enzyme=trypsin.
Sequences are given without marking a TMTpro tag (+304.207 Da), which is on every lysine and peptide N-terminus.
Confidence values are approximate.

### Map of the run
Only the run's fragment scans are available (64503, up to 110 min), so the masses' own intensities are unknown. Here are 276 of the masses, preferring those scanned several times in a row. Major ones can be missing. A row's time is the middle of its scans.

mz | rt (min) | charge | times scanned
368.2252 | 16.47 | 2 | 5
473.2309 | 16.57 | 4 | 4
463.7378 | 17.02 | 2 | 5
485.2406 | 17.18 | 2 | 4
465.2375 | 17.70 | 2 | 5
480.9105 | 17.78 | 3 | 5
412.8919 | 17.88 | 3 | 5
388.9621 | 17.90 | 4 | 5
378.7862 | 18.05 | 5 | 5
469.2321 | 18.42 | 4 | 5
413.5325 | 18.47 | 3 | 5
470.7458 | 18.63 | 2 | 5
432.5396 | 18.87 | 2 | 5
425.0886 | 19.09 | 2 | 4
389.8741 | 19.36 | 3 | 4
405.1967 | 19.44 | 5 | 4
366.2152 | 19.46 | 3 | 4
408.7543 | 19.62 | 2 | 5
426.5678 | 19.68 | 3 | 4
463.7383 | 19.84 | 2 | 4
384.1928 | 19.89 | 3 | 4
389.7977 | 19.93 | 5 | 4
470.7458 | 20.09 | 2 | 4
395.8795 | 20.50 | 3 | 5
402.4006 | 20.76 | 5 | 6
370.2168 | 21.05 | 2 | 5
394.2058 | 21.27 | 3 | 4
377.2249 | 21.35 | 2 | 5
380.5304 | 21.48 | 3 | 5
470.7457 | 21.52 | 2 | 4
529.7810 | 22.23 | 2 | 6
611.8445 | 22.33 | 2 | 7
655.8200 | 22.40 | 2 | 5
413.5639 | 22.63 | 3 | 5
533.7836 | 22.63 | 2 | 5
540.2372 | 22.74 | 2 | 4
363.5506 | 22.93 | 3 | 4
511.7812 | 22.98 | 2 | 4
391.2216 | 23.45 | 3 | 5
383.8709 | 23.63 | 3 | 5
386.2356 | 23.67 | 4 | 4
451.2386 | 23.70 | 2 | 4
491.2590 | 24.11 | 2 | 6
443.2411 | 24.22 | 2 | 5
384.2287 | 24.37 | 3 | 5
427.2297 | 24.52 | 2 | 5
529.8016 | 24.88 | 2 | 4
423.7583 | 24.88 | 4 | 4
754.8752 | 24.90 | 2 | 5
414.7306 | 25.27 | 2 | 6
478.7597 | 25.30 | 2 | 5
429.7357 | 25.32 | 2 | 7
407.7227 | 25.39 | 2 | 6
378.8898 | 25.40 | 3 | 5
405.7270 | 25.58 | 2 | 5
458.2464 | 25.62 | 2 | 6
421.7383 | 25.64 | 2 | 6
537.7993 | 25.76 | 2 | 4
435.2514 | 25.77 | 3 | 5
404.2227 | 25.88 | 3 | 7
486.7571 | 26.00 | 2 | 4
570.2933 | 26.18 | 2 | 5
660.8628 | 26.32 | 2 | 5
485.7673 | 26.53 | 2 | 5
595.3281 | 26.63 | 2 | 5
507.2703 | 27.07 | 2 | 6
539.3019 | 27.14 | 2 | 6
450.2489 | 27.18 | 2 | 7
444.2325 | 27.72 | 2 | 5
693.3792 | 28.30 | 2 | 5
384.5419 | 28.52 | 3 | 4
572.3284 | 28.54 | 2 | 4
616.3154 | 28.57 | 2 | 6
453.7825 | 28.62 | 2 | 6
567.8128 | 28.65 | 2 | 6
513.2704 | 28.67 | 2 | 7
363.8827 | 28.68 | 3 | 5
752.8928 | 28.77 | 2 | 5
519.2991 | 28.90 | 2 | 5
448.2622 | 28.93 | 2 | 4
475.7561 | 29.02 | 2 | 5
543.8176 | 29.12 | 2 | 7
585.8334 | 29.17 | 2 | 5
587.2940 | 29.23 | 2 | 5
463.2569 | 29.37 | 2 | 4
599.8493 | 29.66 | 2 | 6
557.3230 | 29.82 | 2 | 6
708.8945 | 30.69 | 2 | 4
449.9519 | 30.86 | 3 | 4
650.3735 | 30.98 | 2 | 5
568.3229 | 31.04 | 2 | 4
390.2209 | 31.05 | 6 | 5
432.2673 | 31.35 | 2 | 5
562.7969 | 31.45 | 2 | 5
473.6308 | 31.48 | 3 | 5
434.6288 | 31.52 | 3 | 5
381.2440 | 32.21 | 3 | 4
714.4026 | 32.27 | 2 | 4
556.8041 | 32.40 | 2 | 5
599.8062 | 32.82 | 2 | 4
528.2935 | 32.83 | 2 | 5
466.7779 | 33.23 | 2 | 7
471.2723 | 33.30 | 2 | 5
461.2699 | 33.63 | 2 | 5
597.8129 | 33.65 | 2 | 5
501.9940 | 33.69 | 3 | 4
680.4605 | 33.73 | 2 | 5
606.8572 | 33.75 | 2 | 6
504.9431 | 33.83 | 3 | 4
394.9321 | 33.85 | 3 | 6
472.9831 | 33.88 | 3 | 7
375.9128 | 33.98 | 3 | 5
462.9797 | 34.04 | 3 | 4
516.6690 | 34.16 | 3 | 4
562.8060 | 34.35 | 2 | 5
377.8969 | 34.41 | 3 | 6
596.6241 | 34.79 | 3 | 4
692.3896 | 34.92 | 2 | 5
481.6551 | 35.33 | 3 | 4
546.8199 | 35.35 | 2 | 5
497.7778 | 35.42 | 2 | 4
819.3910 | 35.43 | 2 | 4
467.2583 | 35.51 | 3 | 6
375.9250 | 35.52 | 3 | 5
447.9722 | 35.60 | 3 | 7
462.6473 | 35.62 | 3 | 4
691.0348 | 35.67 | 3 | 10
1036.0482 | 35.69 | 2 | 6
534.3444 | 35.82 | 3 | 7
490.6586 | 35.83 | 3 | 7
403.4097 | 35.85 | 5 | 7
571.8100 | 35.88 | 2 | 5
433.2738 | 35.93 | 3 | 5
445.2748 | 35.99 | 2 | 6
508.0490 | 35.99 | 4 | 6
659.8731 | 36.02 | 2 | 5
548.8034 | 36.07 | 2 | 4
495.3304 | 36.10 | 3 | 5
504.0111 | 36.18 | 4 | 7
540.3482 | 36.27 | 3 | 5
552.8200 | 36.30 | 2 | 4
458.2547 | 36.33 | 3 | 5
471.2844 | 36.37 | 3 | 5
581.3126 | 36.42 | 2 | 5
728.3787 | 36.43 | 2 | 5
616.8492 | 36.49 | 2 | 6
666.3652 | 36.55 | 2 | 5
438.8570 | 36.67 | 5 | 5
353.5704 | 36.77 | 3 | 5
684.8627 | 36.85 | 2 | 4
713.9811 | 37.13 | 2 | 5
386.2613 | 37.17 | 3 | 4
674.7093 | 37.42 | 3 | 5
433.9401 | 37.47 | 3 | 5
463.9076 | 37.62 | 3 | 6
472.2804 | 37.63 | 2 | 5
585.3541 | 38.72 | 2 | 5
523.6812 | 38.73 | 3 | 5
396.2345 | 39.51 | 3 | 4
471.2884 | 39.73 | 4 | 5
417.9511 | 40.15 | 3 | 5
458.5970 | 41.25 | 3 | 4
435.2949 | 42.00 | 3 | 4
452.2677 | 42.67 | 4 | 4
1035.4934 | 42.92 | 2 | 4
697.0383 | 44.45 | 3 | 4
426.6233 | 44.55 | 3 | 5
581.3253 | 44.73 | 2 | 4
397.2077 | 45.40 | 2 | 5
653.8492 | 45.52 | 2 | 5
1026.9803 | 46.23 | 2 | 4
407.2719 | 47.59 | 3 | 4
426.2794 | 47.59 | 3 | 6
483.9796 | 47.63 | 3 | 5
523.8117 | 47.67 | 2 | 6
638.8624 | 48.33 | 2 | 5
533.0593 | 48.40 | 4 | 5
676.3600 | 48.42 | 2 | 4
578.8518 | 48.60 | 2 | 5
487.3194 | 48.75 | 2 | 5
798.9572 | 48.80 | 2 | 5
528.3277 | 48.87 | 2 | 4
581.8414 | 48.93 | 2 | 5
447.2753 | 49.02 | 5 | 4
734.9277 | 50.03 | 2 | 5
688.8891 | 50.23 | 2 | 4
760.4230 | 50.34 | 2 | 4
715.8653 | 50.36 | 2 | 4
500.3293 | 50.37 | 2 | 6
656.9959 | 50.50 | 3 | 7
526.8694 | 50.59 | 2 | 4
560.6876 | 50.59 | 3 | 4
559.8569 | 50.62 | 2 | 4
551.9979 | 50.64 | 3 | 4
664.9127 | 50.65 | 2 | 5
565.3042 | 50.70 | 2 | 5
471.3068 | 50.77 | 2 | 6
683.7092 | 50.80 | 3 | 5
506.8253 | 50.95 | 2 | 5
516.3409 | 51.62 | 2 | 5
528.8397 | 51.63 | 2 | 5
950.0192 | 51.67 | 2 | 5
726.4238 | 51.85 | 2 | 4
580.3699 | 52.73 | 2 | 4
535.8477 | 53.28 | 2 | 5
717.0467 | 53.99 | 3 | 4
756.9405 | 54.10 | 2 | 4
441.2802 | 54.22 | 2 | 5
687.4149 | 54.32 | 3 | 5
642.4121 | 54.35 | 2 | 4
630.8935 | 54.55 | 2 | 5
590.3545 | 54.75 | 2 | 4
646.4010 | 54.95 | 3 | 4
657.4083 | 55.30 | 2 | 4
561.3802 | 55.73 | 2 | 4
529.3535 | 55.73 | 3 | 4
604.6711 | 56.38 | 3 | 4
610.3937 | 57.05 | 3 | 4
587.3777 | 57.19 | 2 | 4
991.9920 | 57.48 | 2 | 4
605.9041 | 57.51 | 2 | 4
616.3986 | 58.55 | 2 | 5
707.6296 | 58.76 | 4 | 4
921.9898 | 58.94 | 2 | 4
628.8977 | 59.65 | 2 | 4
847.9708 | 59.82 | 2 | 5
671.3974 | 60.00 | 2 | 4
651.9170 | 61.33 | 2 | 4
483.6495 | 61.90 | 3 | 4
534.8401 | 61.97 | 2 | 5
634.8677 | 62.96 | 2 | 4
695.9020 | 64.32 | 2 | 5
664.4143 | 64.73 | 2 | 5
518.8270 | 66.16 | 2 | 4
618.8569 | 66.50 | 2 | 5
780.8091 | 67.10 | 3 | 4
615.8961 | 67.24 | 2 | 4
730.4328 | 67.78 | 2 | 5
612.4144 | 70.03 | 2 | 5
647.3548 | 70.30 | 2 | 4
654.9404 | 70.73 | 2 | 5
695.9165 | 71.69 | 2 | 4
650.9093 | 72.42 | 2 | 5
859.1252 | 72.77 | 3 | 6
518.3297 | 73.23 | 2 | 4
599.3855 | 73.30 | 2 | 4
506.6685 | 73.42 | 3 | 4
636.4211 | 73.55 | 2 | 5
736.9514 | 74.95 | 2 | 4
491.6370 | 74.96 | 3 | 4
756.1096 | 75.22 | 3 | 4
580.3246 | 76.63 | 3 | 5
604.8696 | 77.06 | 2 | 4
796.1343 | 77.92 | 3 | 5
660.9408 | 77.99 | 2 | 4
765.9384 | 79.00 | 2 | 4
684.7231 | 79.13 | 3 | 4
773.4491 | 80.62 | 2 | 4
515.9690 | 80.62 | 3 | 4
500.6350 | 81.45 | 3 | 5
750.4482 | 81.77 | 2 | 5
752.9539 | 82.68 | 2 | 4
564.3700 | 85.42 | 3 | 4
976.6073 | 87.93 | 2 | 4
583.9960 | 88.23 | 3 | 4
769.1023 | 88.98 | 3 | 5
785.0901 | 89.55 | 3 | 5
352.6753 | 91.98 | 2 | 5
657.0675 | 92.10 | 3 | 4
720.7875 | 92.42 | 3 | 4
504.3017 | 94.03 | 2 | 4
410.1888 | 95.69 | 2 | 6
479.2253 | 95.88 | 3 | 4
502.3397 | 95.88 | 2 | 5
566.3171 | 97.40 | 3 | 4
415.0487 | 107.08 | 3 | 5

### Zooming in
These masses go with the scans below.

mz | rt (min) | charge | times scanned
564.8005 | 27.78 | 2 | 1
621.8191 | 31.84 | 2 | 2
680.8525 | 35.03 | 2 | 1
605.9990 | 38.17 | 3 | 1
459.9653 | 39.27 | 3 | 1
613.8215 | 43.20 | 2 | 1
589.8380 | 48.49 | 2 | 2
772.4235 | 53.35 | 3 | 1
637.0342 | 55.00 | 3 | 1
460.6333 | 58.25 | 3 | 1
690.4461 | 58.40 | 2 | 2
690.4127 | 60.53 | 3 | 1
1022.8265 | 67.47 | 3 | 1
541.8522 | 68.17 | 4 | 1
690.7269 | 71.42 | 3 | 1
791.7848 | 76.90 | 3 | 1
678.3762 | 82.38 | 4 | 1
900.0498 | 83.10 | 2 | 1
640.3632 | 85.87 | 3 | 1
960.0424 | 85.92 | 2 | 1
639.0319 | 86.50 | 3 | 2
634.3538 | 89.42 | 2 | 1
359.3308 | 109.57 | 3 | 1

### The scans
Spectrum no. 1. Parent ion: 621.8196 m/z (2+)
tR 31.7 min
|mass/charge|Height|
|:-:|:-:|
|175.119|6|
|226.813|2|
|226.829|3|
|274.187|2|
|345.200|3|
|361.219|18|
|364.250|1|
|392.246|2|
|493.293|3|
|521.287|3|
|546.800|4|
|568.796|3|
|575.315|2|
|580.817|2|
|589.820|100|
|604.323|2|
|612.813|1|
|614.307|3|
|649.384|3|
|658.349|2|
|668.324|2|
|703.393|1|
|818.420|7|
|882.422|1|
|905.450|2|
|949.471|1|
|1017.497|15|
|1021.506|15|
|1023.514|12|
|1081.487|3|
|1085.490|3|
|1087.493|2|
Call: SEM[Oxidation]VDSVR, very high, 99%
Interpreted peaks: 175.119: y1 | 274.187: y2 | 361.219: y3 | 575.315: y5 | 392.246: b1 | 521.287: b2 | 668.324: b3 | 882.422: b5 | 658.349: y6-64 | 604.323: b3-64 | 703.393: b4-64 | 818.420: b5-64 | 905.450: b6-64 | 364.250: a1 | 493.293: a2 | 589.820: precursor-64^2 | 612.813: precursor-18^2

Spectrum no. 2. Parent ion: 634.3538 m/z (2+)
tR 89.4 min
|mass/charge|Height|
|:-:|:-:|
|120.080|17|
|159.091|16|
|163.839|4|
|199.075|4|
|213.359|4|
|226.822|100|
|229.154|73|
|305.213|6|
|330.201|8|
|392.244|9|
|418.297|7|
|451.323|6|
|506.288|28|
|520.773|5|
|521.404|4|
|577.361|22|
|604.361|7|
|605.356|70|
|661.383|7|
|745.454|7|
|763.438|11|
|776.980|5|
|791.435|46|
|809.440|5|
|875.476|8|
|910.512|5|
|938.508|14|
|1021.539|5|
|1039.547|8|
Call: SNVWFTPL, very high, 99%
Interpreted peaks: 229.154: y2 | 330.201: y3 | 392.244: b1 | 506.288: b2 | 605.356: b3 | 791.435: b4 | 938.508: b5 | 1039.547: b6 | 1021.539: b6-18 | 577.361: a3 | 763.438: a4 | 910.512: a5 | 120.080: imm. F | 159.091: imm. W | 305.213: whole tag

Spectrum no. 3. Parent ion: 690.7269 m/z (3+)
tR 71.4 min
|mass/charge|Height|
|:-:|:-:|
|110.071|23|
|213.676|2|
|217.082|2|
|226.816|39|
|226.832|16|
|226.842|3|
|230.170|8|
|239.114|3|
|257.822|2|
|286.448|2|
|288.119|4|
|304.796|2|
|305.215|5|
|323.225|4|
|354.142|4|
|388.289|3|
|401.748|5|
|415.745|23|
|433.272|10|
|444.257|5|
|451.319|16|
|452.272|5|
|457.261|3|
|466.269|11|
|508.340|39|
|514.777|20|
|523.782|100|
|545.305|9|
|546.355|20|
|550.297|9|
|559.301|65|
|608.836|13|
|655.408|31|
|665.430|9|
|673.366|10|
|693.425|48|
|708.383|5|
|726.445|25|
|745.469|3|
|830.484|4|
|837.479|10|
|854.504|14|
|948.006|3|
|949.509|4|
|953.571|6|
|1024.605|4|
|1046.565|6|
Call: GALFHTDAVQAFGK, very high, 99%
Interpreted peaks: 451.319: y1 | 508.340: y2 | 655.408: y3 | 726.445: y4 | 854.504: y5 | 953.571: y6 | 1024.605: y7 | 433.272: b2 | 546.355: b3 | 693.425: b4 | 830.484: b5 | 415.745: b5^2 | 466.269: b6^2 | 1046.565: b7 | 523.782: b7^2 | 559.301: b8^2 | 608.836: b9^2 | 708.383: b11^2 | 837.479: y5-17 | 457.261: b6-18^2 | 514.777: b7-18^2 | 550.297: b8-18^2 | 665.430: a4 | 217.082: internal TD | 239.114: internal HT | 288.119: internal TDA | 354.142: internal HTD | 110.071: imm. H | 305.215: whole tag

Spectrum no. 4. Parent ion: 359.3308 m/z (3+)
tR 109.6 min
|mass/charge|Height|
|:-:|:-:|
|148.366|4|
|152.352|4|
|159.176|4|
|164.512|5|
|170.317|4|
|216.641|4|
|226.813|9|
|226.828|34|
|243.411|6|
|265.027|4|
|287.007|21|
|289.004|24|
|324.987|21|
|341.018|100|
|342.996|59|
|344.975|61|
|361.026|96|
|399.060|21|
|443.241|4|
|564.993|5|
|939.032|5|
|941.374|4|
Call: no confident match

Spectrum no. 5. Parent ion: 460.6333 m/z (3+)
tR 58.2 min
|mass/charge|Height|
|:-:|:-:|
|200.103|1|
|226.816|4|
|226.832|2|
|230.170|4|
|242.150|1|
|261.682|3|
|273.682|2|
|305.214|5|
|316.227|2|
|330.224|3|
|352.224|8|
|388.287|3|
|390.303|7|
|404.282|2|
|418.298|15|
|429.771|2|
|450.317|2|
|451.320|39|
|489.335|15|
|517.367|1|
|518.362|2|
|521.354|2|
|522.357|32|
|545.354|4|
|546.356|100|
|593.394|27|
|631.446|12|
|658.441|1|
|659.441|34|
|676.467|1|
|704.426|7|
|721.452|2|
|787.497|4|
Call: IAGIQAAK, very high, 99%
Interpreted peaks: 451.320: y1 | 522.357: y2 | 261.682: y2^2 | 593.394: y3 | 721.452: y4 | 418.298: b1 | 489.335: b2 | 546.356: b3 | 659.441: b4 | 787.497: b5 | 704.426: y4-17 | 390.303: a1 | 518.362: a3 | 631.446: a4 | 200.103: internal QA | 242.150: internal IQ | 305.214: whole tag

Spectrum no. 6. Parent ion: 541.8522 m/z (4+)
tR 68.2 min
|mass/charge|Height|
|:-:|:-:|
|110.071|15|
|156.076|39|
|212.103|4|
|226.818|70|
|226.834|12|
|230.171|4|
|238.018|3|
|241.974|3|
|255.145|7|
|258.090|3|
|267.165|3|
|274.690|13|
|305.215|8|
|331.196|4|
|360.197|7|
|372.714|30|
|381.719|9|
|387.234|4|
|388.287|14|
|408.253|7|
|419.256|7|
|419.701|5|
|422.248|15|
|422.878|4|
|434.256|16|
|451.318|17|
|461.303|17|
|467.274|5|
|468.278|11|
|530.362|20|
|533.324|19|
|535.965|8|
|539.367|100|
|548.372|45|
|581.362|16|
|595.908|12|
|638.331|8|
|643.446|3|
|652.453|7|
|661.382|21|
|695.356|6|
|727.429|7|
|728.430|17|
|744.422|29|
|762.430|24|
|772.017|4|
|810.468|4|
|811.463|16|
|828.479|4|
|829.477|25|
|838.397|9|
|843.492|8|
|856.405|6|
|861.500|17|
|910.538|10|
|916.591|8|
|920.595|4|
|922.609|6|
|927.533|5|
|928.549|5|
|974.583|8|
Call: EVQTVLLPKPK, very high, 99%
Interpreted peaks: 451.318: y1 | 548.372: y2 | 274.690: y2^2 | 539.367: y4^2 | 595.908: y5^2 | 652.453: y6^2 | 434.256: b1 | 533.324: b2 | 661.382: b3 | 762.430: b4 | 861.500: b5 | 974.583: b6 | 530.362: y2-18 | 744.422: b4-18 | 843.492: b5-18 | 643.446: internal LPK | 305.215: whole tag

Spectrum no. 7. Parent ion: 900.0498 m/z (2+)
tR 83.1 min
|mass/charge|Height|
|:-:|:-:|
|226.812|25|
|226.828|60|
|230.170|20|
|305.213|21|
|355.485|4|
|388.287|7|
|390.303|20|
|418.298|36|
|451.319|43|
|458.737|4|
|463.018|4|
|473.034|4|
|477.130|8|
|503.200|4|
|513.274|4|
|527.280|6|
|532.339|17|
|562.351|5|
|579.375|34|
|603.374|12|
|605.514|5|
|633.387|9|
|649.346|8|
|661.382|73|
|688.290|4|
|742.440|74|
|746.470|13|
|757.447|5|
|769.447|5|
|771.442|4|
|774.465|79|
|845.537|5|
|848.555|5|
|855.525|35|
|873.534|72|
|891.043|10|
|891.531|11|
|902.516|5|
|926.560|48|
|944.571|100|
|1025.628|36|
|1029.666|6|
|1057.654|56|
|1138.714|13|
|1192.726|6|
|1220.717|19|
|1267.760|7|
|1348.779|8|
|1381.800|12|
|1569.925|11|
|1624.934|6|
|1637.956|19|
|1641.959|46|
Call: LNEIVAIYQK, very high, 99%
Interpreted peaks: 451.319: y1 | 579.375: y2 | 742.440: y3 | 855.525: y4 | 926.560: y5 | 1025.628: y6 | 1138.714: y7 | 1267.760: y8 | 1381.800: y9 | 418.298: b1 | 532.339: b2 | 661.382: b3 | 774.465: b4 | 873.534: b5 | 944.571: b6 | 1057.654: b7 | 1220.717: b8 | 1348.779: b9 | 562.351: y2-17 | 757.447: b4-17 | 390.303: a1 | 633.387: a3 | 746.470: a4 | 845.537: a5 | 1029.666: a7 | 1192.726: a8 | 891.043: precursor-18^2 | 891.531: precursor-17^2 | 305.213: whole tag

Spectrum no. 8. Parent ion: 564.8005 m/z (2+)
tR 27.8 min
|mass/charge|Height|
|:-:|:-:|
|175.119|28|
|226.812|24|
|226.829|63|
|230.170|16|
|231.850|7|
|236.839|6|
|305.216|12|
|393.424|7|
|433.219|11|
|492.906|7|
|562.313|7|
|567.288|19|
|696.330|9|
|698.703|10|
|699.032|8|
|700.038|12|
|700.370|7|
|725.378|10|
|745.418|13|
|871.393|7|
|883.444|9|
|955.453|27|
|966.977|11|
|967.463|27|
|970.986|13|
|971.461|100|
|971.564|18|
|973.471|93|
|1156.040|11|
Call: QEYTGAR, high, 90%
Interpreted peaks: 175.119: y1 | 567.288: y5 | 696.330: y6 | 562.313: b2 | 725.378: b3 | 883.444: b5 | 305.216: whole tag

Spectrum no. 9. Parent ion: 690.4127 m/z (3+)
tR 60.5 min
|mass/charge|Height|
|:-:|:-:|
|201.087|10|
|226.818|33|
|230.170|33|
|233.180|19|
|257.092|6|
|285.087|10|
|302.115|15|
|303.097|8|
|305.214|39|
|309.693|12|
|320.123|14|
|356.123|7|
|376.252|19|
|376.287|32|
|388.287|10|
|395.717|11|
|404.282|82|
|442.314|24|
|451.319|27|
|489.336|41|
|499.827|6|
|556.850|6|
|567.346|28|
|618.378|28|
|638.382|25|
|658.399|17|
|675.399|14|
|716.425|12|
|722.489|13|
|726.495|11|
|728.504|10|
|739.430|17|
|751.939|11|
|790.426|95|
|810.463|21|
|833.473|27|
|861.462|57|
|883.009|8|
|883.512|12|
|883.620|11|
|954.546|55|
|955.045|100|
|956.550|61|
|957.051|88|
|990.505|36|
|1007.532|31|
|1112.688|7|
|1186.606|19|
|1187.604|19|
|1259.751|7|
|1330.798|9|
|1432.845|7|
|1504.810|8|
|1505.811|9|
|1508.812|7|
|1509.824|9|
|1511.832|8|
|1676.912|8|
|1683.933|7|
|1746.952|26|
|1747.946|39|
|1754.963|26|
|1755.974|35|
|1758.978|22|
Call: VYATAFNDKK, very high, 99%
Interpreted peaks: 451.319: y1 | 883.620: y2 | 442.314: y2^2 | 499.827: y3^2 | 1112.688: y4 | 556.850: y4^2 | 1259.751: y5 | 1330.798: y6 | 716.425: y7^2 | 751.939: y8^2 | 833.473: y9^2 | 404.282: b1 | 567.346: b2 | 638.382: b3 | 739.430: b4 | 810.463: b5 | 1186.606: b8 | 376.287: a1 | 305.214: whole tag | 1187.604: b8 13C

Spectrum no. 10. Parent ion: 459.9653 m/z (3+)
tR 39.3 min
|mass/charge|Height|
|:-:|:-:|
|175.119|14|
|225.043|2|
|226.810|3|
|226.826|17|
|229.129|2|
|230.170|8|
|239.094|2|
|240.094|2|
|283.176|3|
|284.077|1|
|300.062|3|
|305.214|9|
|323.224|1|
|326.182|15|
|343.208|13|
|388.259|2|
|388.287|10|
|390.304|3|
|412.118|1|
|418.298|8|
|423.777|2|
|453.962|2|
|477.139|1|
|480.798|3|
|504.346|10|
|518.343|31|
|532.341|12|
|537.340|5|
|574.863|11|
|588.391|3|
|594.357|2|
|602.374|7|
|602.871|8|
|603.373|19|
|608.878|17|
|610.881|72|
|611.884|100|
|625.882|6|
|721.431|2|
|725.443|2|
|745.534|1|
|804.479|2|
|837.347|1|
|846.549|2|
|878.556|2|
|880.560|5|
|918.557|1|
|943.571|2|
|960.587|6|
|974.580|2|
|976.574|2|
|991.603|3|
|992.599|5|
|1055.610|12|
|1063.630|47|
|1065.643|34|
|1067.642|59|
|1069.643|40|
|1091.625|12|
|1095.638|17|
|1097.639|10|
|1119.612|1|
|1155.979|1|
Call: LNAKPAR, very high, 99%
Interpreted peaks: 175.119: y1 | 343.208: y3 | 388.259: y4^2 | 846.549: y5 | 423.777: y5^2 | 960.587: y6 | 480.798: y6^2 | 418.298: b1 | 532.341: b2 | 603.373: b3 | 518.343: b4^2 | 229.129: y2-17 | 326.182: y3-17 | 943.571: y6-17 | 390.304: a1 | 504.346: a2 | 453.962: precursor-18^3 | 305.214: whole tag

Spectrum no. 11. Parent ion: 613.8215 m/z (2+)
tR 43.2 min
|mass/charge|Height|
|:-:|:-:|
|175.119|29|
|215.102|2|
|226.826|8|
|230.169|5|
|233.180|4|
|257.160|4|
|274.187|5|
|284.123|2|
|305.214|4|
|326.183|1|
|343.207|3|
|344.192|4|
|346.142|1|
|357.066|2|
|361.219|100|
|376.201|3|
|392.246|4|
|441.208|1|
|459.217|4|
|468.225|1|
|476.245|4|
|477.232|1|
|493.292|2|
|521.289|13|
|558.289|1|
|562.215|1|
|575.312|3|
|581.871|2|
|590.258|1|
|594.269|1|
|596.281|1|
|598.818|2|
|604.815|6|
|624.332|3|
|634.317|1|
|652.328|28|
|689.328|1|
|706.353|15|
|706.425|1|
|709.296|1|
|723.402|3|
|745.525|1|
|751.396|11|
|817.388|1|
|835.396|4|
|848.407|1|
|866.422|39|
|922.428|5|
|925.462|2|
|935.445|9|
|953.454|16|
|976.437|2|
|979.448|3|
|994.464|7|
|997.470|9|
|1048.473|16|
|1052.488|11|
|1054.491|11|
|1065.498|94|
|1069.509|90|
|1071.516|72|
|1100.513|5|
Against scan 1, the neutral mass is about 16.00 Da lighter. The peaks in common include scan 1's b1, b2, y1, y2, y3 and y5. Moved by the same mass: that scan's b3 to 652.328, b5 to 866.422.
Call: SEMVDSVR, very high, 99%
Interpreted peaks: 175.119: y1 | 274.187: y2 | 361.219: y3 | 476.245: y4 | 575.312: y5 | 706.353: y6 | 835.396: y7 | 392.246: b1 | 521.289: b2 | 652.328: b3 | 751.396: b4 | 866.422: b5 | 953.454: b6 | 257.160: y2-17 | 343.207: y3-18 | 344.192: y3-17 | 459.217: y4-17 | 558.289: y5-17 | 689.328: y6-17 | 817.388: y7-18 | 634.317: b3-18 | 848.407: b5-18 | 935.445: b6-18 | 493.292: a2 | 624.332: a3 | 723.402: a4 | 925.462: a6 | 604.815: precursor-18^2 | 215.102: internal VD | 346.142: internal MVD | 305.214: whole tag

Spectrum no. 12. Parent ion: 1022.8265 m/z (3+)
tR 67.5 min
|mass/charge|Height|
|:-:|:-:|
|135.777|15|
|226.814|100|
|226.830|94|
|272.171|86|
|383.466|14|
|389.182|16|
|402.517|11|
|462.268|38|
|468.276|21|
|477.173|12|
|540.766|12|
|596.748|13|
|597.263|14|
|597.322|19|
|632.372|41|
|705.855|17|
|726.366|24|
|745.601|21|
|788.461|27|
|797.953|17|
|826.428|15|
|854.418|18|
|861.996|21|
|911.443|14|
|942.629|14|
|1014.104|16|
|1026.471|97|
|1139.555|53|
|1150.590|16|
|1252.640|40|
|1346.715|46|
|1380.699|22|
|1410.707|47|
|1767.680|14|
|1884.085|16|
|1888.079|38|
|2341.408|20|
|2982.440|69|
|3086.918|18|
Call: YEEQGDLIQM[Oxidation]EPYQSM[Oxidation]GVGISVTR, very high, 99%
Interpreted peaks: 462.268: y4 | 632.372: y6 | 788.461: y8 | 1150.590: y11 | 1410.707: y13 | 705.855: y13^2 | 468.276: b1 | 597.322: b2 | 726.366: b3 | 854.418: b4 | 911.443: b5 | 1026.471: b6 | 1139.555: b7 | 1252.640: b8 | 1380.699: b9 | 1346.715: y13-64 | 826.428: a4 | 389.182: internal PYQ

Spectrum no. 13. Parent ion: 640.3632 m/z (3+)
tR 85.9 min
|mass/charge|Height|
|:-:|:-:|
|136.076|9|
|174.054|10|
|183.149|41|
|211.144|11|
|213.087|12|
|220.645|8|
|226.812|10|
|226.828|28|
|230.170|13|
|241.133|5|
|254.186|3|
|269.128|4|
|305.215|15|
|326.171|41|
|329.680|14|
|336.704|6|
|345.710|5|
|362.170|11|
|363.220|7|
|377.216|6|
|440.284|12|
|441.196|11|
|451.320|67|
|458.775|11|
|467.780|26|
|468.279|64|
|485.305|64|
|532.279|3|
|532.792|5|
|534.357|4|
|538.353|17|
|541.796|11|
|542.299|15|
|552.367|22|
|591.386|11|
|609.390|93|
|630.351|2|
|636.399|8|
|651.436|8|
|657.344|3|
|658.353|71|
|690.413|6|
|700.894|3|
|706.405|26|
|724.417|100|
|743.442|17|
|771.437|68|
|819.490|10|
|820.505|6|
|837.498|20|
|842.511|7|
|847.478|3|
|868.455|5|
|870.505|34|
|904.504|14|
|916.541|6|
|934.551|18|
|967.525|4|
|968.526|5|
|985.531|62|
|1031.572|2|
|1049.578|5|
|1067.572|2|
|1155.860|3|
Call: YW[Trp->Kynurenin]LVDPLDGTK, high, 90%
Interpreted peaks: 451.320: y1 | 552.367: y2 | 609.390: y3 | 724.417: y4 | 837.498: y5 | 934.551: y6 | 467.780: y6^2 | 1049.578: y7 | 468.279: b1 | 658.353: b2 | 771.437: b3 | 870.505: b4 | 985.531: b5 | 534.357: y2-18 | 706.405: y4-18 | 819.490: y5-18 | 916.541: y6-18 | 458.775: y6-18^2 | 1031.572: y7-18 | 967.525: b5-18 | 440.284: a1 | 630.351: a2 | 743.442: a3 | 842.511: a4 | 183.149: internal PL-28 | 211.144: internal PL | 213.087: internal DP | 326.171: internal DPL | 441.196: internal DPLD | 136.076: imm. Y | 305.215: whole tag | 968.526: b5-18 13C

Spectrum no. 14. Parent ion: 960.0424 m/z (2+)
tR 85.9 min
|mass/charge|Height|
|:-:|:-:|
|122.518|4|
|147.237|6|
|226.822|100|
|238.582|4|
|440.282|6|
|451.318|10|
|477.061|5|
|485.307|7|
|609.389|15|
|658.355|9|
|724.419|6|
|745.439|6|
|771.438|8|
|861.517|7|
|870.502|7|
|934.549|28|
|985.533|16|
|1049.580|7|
The same neutral mass as scan 13, at another charge and at about the same time. The peaks in common include scan 13's b3, b4, b5, y1, y3, y4, y6 and y7.
Call: YW[Trp->Kynurenin]LVDPLDGTK, high, 90%
Interpreted peaks: 451.318: y1 | 609.389: y3 | 724.419: y4 | 934.549: y6 | 1049.580: y7 | 658.355: b2 | 771.438: b3 | 870.502: b4 | 985.533: b5 | 440.282: a1

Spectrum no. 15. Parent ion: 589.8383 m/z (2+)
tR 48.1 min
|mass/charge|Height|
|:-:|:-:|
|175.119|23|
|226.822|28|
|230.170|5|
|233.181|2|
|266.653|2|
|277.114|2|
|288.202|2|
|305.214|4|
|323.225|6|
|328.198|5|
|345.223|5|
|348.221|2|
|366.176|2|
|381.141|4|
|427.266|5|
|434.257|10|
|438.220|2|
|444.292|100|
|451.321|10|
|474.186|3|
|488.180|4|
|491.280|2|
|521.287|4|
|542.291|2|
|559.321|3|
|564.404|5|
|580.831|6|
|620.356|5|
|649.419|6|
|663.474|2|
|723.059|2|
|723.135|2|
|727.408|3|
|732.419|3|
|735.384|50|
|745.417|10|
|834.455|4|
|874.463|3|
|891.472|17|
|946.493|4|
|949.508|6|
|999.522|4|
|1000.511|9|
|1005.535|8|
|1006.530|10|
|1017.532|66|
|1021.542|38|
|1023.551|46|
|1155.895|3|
Call: ESVDVGIR, very high, 99%
Interpreted peaks: 175.119: y1 | 288.202: y2 | 345.223: y3 | 444.292: y4 | 559.321: y5 | 745.417: y7 | 434.257: b1 | 521.287: b2 | 620.356: b3 | 735.384: b4 | 834.455: b5 | 891.472: b6 | 328.198: y3-17 | 427.266: y4-17 | 542.291: y5-17 | 727.408: y7-18 | 580.831: precursor-18^2 | 305.214: whole tag

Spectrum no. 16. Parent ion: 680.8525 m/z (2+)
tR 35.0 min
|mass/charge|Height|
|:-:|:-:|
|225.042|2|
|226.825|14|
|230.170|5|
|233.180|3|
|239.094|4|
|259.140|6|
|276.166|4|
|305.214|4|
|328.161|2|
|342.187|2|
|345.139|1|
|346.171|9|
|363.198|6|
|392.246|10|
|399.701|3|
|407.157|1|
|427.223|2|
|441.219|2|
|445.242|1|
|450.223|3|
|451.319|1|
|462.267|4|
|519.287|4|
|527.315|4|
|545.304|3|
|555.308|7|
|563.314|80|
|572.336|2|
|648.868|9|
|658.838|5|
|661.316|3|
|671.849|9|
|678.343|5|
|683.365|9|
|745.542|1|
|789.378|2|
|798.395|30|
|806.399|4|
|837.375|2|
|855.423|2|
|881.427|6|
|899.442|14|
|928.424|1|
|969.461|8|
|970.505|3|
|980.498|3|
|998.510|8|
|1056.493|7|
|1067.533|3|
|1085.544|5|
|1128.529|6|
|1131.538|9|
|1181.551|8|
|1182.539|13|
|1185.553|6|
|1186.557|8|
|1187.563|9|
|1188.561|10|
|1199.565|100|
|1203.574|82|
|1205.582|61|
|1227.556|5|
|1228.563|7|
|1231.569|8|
Call: SYQDTVSTR, very high, 99%
Interpreted peaks: 276.166: y2 | 363.198: y3 | 462.267: y4 | 563.314: y5 | 678.343: y6 | 806.399: y7 | 969.461: y8 | 392.246: b1 | 555.308: b2 | 683.365: b3 | 798.395: b4 | 899.442: b5 | 998.510: b6 | 1085.544: b7 | 259.140: y2-17 | 346.171: y3-17 | 445.242: y4-17 | 545.304: y5-18 | 661.316: y6-17 | 789.378: y7-17 | 881.427: b5-18 | 980.498: b6-18 | 1067.533: b7-18 | 527.315: a2 | 671.849: precursor-18^2 | 345.139: internal QDT | 407.157: internal YQD | 305.214: whole tag

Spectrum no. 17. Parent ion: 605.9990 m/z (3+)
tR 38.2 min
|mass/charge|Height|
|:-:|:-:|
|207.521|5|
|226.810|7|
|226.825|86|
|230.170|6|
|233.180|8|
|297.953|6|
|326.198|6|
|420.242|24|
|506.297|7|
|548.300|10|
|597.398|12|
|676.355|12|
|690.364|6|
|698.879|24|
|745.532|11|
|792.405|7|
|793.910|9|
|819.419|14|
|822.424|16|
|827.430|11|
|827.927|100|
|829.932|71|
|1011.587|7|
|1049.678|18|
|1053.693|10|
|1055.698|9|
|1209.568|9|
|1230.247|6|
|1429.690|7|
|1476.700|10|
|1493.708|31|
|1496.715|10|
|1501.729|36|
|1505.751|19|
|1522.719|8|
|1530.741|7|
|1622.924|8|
Call: DQQEQFEKR, moderate, 75%; else something else, very low, 25%
Interpreted peaks: 1011.587: y5 | 506.297: y5^2 | 698.879: y8^2 | 420.242: b1 | 548.300: b2 | 676.355: b3 | 1209.568: b7 | 690.364: y8-17^2

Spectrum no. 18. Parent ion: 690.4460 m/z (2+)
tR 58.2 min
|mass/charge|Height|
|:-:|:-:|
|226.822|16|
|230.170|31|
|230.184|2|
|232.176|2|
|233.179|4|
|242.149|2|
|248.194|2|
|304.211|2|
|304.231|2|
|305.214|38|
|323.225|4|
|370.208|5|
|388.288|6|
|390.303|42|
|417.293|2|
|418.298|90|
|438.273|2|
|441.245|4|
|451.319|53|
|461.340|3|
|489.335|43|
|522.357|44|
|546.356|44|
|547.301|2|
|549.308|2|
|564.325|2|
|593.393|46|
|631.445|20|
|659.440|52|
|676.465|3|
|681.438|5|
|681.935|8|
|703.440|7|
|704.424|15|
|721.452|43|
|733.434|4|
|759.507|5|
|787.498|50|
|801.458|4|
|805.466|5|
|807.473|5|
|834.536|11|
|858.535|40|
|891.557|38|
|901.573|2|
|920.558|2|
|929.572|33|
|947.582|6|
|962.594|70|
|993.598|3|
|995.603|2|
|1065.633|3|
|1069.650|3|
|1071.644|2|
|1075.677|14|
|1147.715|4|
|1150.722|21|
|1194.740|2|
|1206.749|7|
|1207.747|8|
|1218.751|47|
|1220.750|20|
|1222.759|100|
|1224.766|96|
The same neutral mass as scan 5, at another charge and at about the same time. Shared peaks include that scan's b2, b3, b4, b5, y1, y2, y3 and y4.
Call: IAGIQAAK, very high, 99%
Interpreted peaks: 451.319: y1 | 522.357: y2 | 593.393: y3 | 721.452: y4 | 834.536: y5 | 891.557: y6 | 962.594: y7 | 418.298: b1 | 489.335: b2 | 546.356: b3 | 659.440: b4 | 787.498: b5 | 858.535: b6 | 929.572: b7 | 703.440: y4-18 | 704.424: y4-17 | 390.303: a1 | 461.340: a2 | 631.445: a4 | 759.507: a5 | 901.573: a7 | 681.438: precursor-18^2 | 681.935: precursor-17^2 | 242.149: internal IQ | 370.208: internal AGIQ | 305.214: whole tag

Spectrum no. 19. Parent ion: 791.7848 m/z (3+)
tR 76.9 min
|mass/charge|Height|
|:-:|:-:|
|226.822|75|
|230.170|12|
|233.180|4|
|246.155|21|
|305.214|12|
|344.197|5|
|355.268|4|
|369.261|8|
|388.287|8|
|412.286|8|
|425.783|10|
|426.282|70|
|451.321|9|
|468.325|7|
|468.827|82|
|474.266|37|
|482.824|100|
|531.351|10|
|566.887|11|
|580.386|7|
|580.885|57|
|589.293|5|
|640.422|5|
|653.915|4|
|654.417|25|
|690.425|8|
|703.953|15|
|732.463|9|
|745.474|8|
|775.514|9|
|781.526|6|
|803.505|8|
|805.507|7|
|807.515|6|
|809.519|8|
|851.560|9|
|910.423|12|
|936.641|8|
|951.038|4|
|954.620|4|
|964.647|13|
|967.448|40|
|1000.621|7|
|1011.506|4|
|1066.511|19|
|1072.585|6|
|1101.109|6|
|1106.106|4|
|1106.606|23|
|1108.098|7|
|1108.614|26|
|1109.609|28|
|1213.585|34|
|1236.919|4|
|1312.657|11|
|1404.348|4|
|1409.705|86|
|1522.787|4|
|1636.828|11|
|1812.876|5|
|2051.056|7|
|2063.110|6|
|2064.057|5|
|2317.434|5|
Call: KNIPVFVGSSFDVEAR, very high, 99%
Interpreted peaks: 246.155: y2 | 474.266: y4 | 589.293: y5 | 910.423: y8 | 967.448: y9 | 1066.511: y10 | 1213.585: y11 | 1312.657: y12 | 1409.705: y13 | 1522.787: y14 | 1636.828: y15 | 369.261: b1^2 | 851.560: b2 | 426.282: b2^2 | 964.647: b3 | 482.824: b3^2 | 531.351: b4^2 | 580.885: b5^2 | 654.417: b6^2 | 703.953: b7^2 | 732.463: b8^2 | 936.641: a3 | 344.197: internal PVF | 305.214: whole tag

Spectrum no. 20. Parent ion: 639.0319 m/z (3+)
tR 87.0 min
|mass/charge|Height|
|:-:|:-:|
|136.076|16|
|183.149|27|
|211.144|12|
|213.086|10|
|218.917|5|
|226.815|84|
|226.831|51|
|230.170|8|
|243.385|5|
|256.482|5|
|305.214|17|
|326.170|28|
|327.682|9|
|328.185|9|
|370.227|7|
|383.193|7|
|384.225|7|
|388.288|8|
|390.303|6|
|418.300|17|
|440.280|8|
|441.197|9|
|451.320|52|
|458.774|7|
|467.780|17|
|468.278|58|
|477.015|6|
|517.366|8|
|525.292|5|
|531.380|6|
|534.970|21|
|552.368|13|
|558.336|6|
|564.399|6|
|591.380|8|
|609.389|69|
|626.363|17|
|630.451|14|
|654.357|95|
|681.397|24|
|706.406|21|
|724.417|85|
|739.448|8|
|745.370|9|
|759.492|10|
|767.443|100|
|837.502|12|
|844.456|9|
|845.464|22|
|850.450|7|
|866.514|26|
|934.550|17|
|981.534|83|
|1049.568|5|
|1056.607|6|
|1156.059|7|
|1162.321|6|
Against scan 13, this peptide measures about 3.99 Da lighter. Shared peaks include scan 13's b1, y1, y2, y3, y4, y5, y6 and y6^2. Shifted by that mass: scan 13's b2 to 654.357, b3 to 767.443, b4 to 866.514, b5 to 981.534.
Call: YWLVDPLDGTK, very high, 99%
Interpreted peaks: 451.320: y1 | 552.368: y2 | 609.389: y3 | 724.417: y4 | 837.502: y5 | 934.550: y6 | 467.780: y6^2 | 525.292: y7^2 | 468.278: b1 | 654.357: b2 | 767.443: b3 | 866.514: b4 | 981.534: b5 | 591.380: y3-18 | 706.406: y4-18 | 458.774: y6-18^2 | 440.280: a1 | 626.363: a2 | 739.448: a3 | 183.149: internal PL-28 | 211.144: internal PL | 213.086: internal DP | 326.170: internal DPL | 328.185: internal LVD | 383.193: internal PLDG | 441.197: internal DPLD | 136.076: imm. Y | 305.214: whole tag

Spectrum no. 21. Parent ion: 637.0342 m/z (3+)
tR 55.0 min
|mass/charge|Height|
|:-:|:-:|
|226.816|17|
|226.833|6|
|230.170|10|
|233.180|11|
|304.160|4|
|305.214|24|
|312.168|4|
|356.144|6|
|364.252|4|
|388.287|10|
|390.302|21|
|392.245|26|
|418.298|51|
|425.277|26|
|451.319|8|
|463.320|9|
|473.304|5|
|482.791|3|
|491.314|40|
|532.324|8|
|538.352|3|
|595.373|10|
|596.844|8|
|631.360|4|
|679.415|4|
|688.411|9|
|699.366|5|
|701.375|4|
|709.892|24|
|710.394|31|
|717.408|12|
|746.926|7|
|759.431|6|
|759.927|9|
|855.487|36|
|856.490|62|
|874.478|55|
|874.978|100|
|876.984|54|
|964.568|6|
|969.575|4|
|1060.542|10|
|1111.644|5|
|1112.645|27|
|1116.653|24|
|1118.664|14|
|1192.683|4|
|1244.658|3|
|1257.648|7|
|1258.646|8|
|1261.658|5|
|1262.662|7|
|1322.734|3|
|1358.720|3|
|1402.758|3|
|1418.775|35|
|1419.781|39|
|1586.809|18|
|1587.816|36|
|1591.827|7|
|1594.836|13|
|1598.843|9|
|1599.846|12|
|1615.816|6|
Call: SVPEEVDKIER, very high, 99%
Interpreted peaks: 304.160: y2 | 425.277: y4^2 | 964.568: y5 | 482.791: y5^2 | 532.324: y6^2 | 1192.683: y7 | 596.844: y7^2 | 1418.775: y9 | 709.892: y9^2 | 759.431: y10^2 | 392.245: b1 | 491.314: b2 | 717.408: b4 | 1060.542: b7 | 746.926: b8^2 | 701.375: y9-17^2 | 473.304: b2-18 | 364.252: a1 | 463.320: a2 | 631.360: precursor-17^3 | 356.144: internal PEE | 305.214: whole tag | 710.394: y9^2 13C | 759.927: y10^2 13C | 1419.781: y9 13C

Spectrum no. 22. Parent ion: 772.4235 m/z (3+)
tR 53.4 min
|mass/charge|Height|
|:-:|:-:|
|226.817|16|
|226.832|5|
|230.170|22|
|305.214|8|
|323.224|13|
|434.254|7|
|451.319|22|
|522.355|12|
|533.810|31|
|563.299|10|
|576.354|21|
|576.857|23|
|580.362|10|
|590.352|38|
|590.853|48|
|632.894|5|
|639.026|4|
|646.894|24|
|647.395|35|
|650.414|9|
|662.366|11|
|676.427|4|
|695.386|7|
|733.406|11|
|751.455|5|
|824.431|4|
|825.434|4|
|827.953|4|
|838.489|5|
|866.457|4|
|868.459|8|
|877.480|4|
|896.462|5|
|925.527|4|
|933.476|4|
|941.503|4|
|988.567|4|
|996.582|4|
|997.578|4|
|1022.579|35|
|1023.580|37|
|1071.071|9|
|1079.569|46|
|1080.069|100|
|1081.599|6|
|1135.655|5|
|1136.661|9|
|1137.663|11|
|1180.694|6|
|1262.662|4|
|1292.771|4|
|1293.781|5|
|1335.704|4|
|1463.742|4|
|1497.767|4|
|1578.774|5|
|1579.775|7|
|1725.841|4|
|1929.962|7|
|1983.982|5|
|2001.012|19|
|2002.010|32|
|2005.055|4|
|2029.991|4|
Call: EQ[Deamidated]VAYYKEDEK, high, 90%
Interpreted peaks: 451.319: y1 | 580.362: y2 | 695.386: y3 | 824.431: y4 | 941.503: y10^2 | 434.254: b1 | 563.299: b2 | 662.366: b3 | 733.406: b4 | 896.462: b5 | 868.459: b9^2 | 305.214: whole tag | 825.434: y4 13C

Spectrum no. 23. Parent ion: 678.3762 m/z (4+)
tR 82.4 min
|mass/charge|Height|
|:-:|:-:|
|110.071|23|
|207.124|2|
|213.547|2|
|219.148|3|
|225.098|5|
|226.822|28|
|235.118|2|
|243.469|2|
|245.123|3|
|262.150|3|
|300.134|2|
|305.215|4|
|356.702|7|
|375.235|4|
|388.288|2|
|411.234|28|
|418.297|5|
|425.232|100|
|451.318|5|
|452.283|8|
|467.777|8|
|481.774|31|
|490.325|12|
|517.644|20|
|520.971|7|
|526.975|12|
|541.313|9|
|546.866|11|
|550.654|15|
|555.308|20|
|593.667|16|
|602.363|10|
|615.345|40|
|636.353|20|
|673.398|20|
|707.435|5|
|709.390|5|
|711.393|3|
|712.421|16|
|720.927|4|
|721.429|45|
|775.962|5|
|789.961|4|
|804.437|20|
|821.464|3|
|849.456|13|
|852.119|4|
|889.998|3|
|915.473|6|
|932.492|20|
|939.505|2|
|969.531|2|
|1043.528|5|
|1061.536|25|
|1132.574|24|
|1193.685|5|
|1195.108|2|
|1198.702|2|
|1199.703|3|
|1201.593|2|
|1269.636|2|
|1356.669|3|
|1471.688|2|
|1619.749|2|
Call: LKELFDSHAEQMAQVISR, very high, 99%
Interpreted peaks: 262.150: y2 | 375.235: y3 | 602.363: y5 | 673.398: y6 | 804.437: y7 | 932.492: y8 | 1061.536: y9 | 1132.574: y10 | 1269.636: y11 | 1356.669: y12 | 1471.688: y13 | 418.297: b1 | 490.325: b3^2 | 546.866: b4^2 | 721.429: b7^2 | 789.961: b8^2 | 526.975: b8^3 | 550.654: b9^3 | 889.998: b10^2 | 593.667: b10^3 | 636.353: b11^3 | 245.123: y2-17 | 915.473: y8-17 | 1043.528: y9-18 | 712.421: b7-18^2 | 225.098: internal SH | 110.071: imm. H | 305.215: whole tag

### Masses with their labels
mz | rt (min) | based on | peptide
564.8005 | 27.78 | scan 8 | QEYTGAR
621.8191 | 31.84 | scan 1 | SEM[Oxidation]VDSVR
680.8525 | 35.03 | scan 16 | SYQDTVSTR
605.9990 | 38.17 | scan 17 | DQQEQFEKR (uncertain)
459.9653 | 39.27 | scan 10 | LNAKPAR
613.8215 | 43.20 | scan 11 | SEMVDSVR
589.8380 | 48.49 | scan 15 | ESVDVGIR
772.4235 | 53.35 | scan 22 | EQ[Deamidated]VAYYKEDEK
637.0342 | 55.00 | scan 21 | SVPEEVDKIER
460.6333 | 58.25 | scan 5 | IAGIQAAK
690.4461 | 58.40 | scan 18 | IAGIQAAK
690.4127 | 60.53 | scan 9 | VYATAFNDKK
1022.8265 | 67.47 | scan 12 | YEEQGDLIQM[Oxidation]EPYQSM[Oxidation]GVGISVTR
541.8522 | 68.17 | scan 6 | EVQTVLLPKPK
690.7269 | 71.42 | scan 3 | GALFHTDAVQAFGK
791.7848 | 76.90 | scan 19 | KNIPVFVGSSFDVEAR
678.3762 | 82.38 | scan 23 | LKELFDSHAEQMAQVISR
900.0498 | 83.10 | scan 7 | LNEIVAIYQK
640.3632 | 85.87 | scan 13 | YW[Trp->Kynurenin]LVDPLDGTK
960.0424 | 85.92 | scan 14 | YW[Trp->Kynurenin]LVDPLDGTK
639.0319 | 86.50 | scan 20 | YWLVDPLDGTK
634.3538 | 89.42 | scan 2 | SNVWFTPL
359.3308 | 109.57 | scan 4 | unknown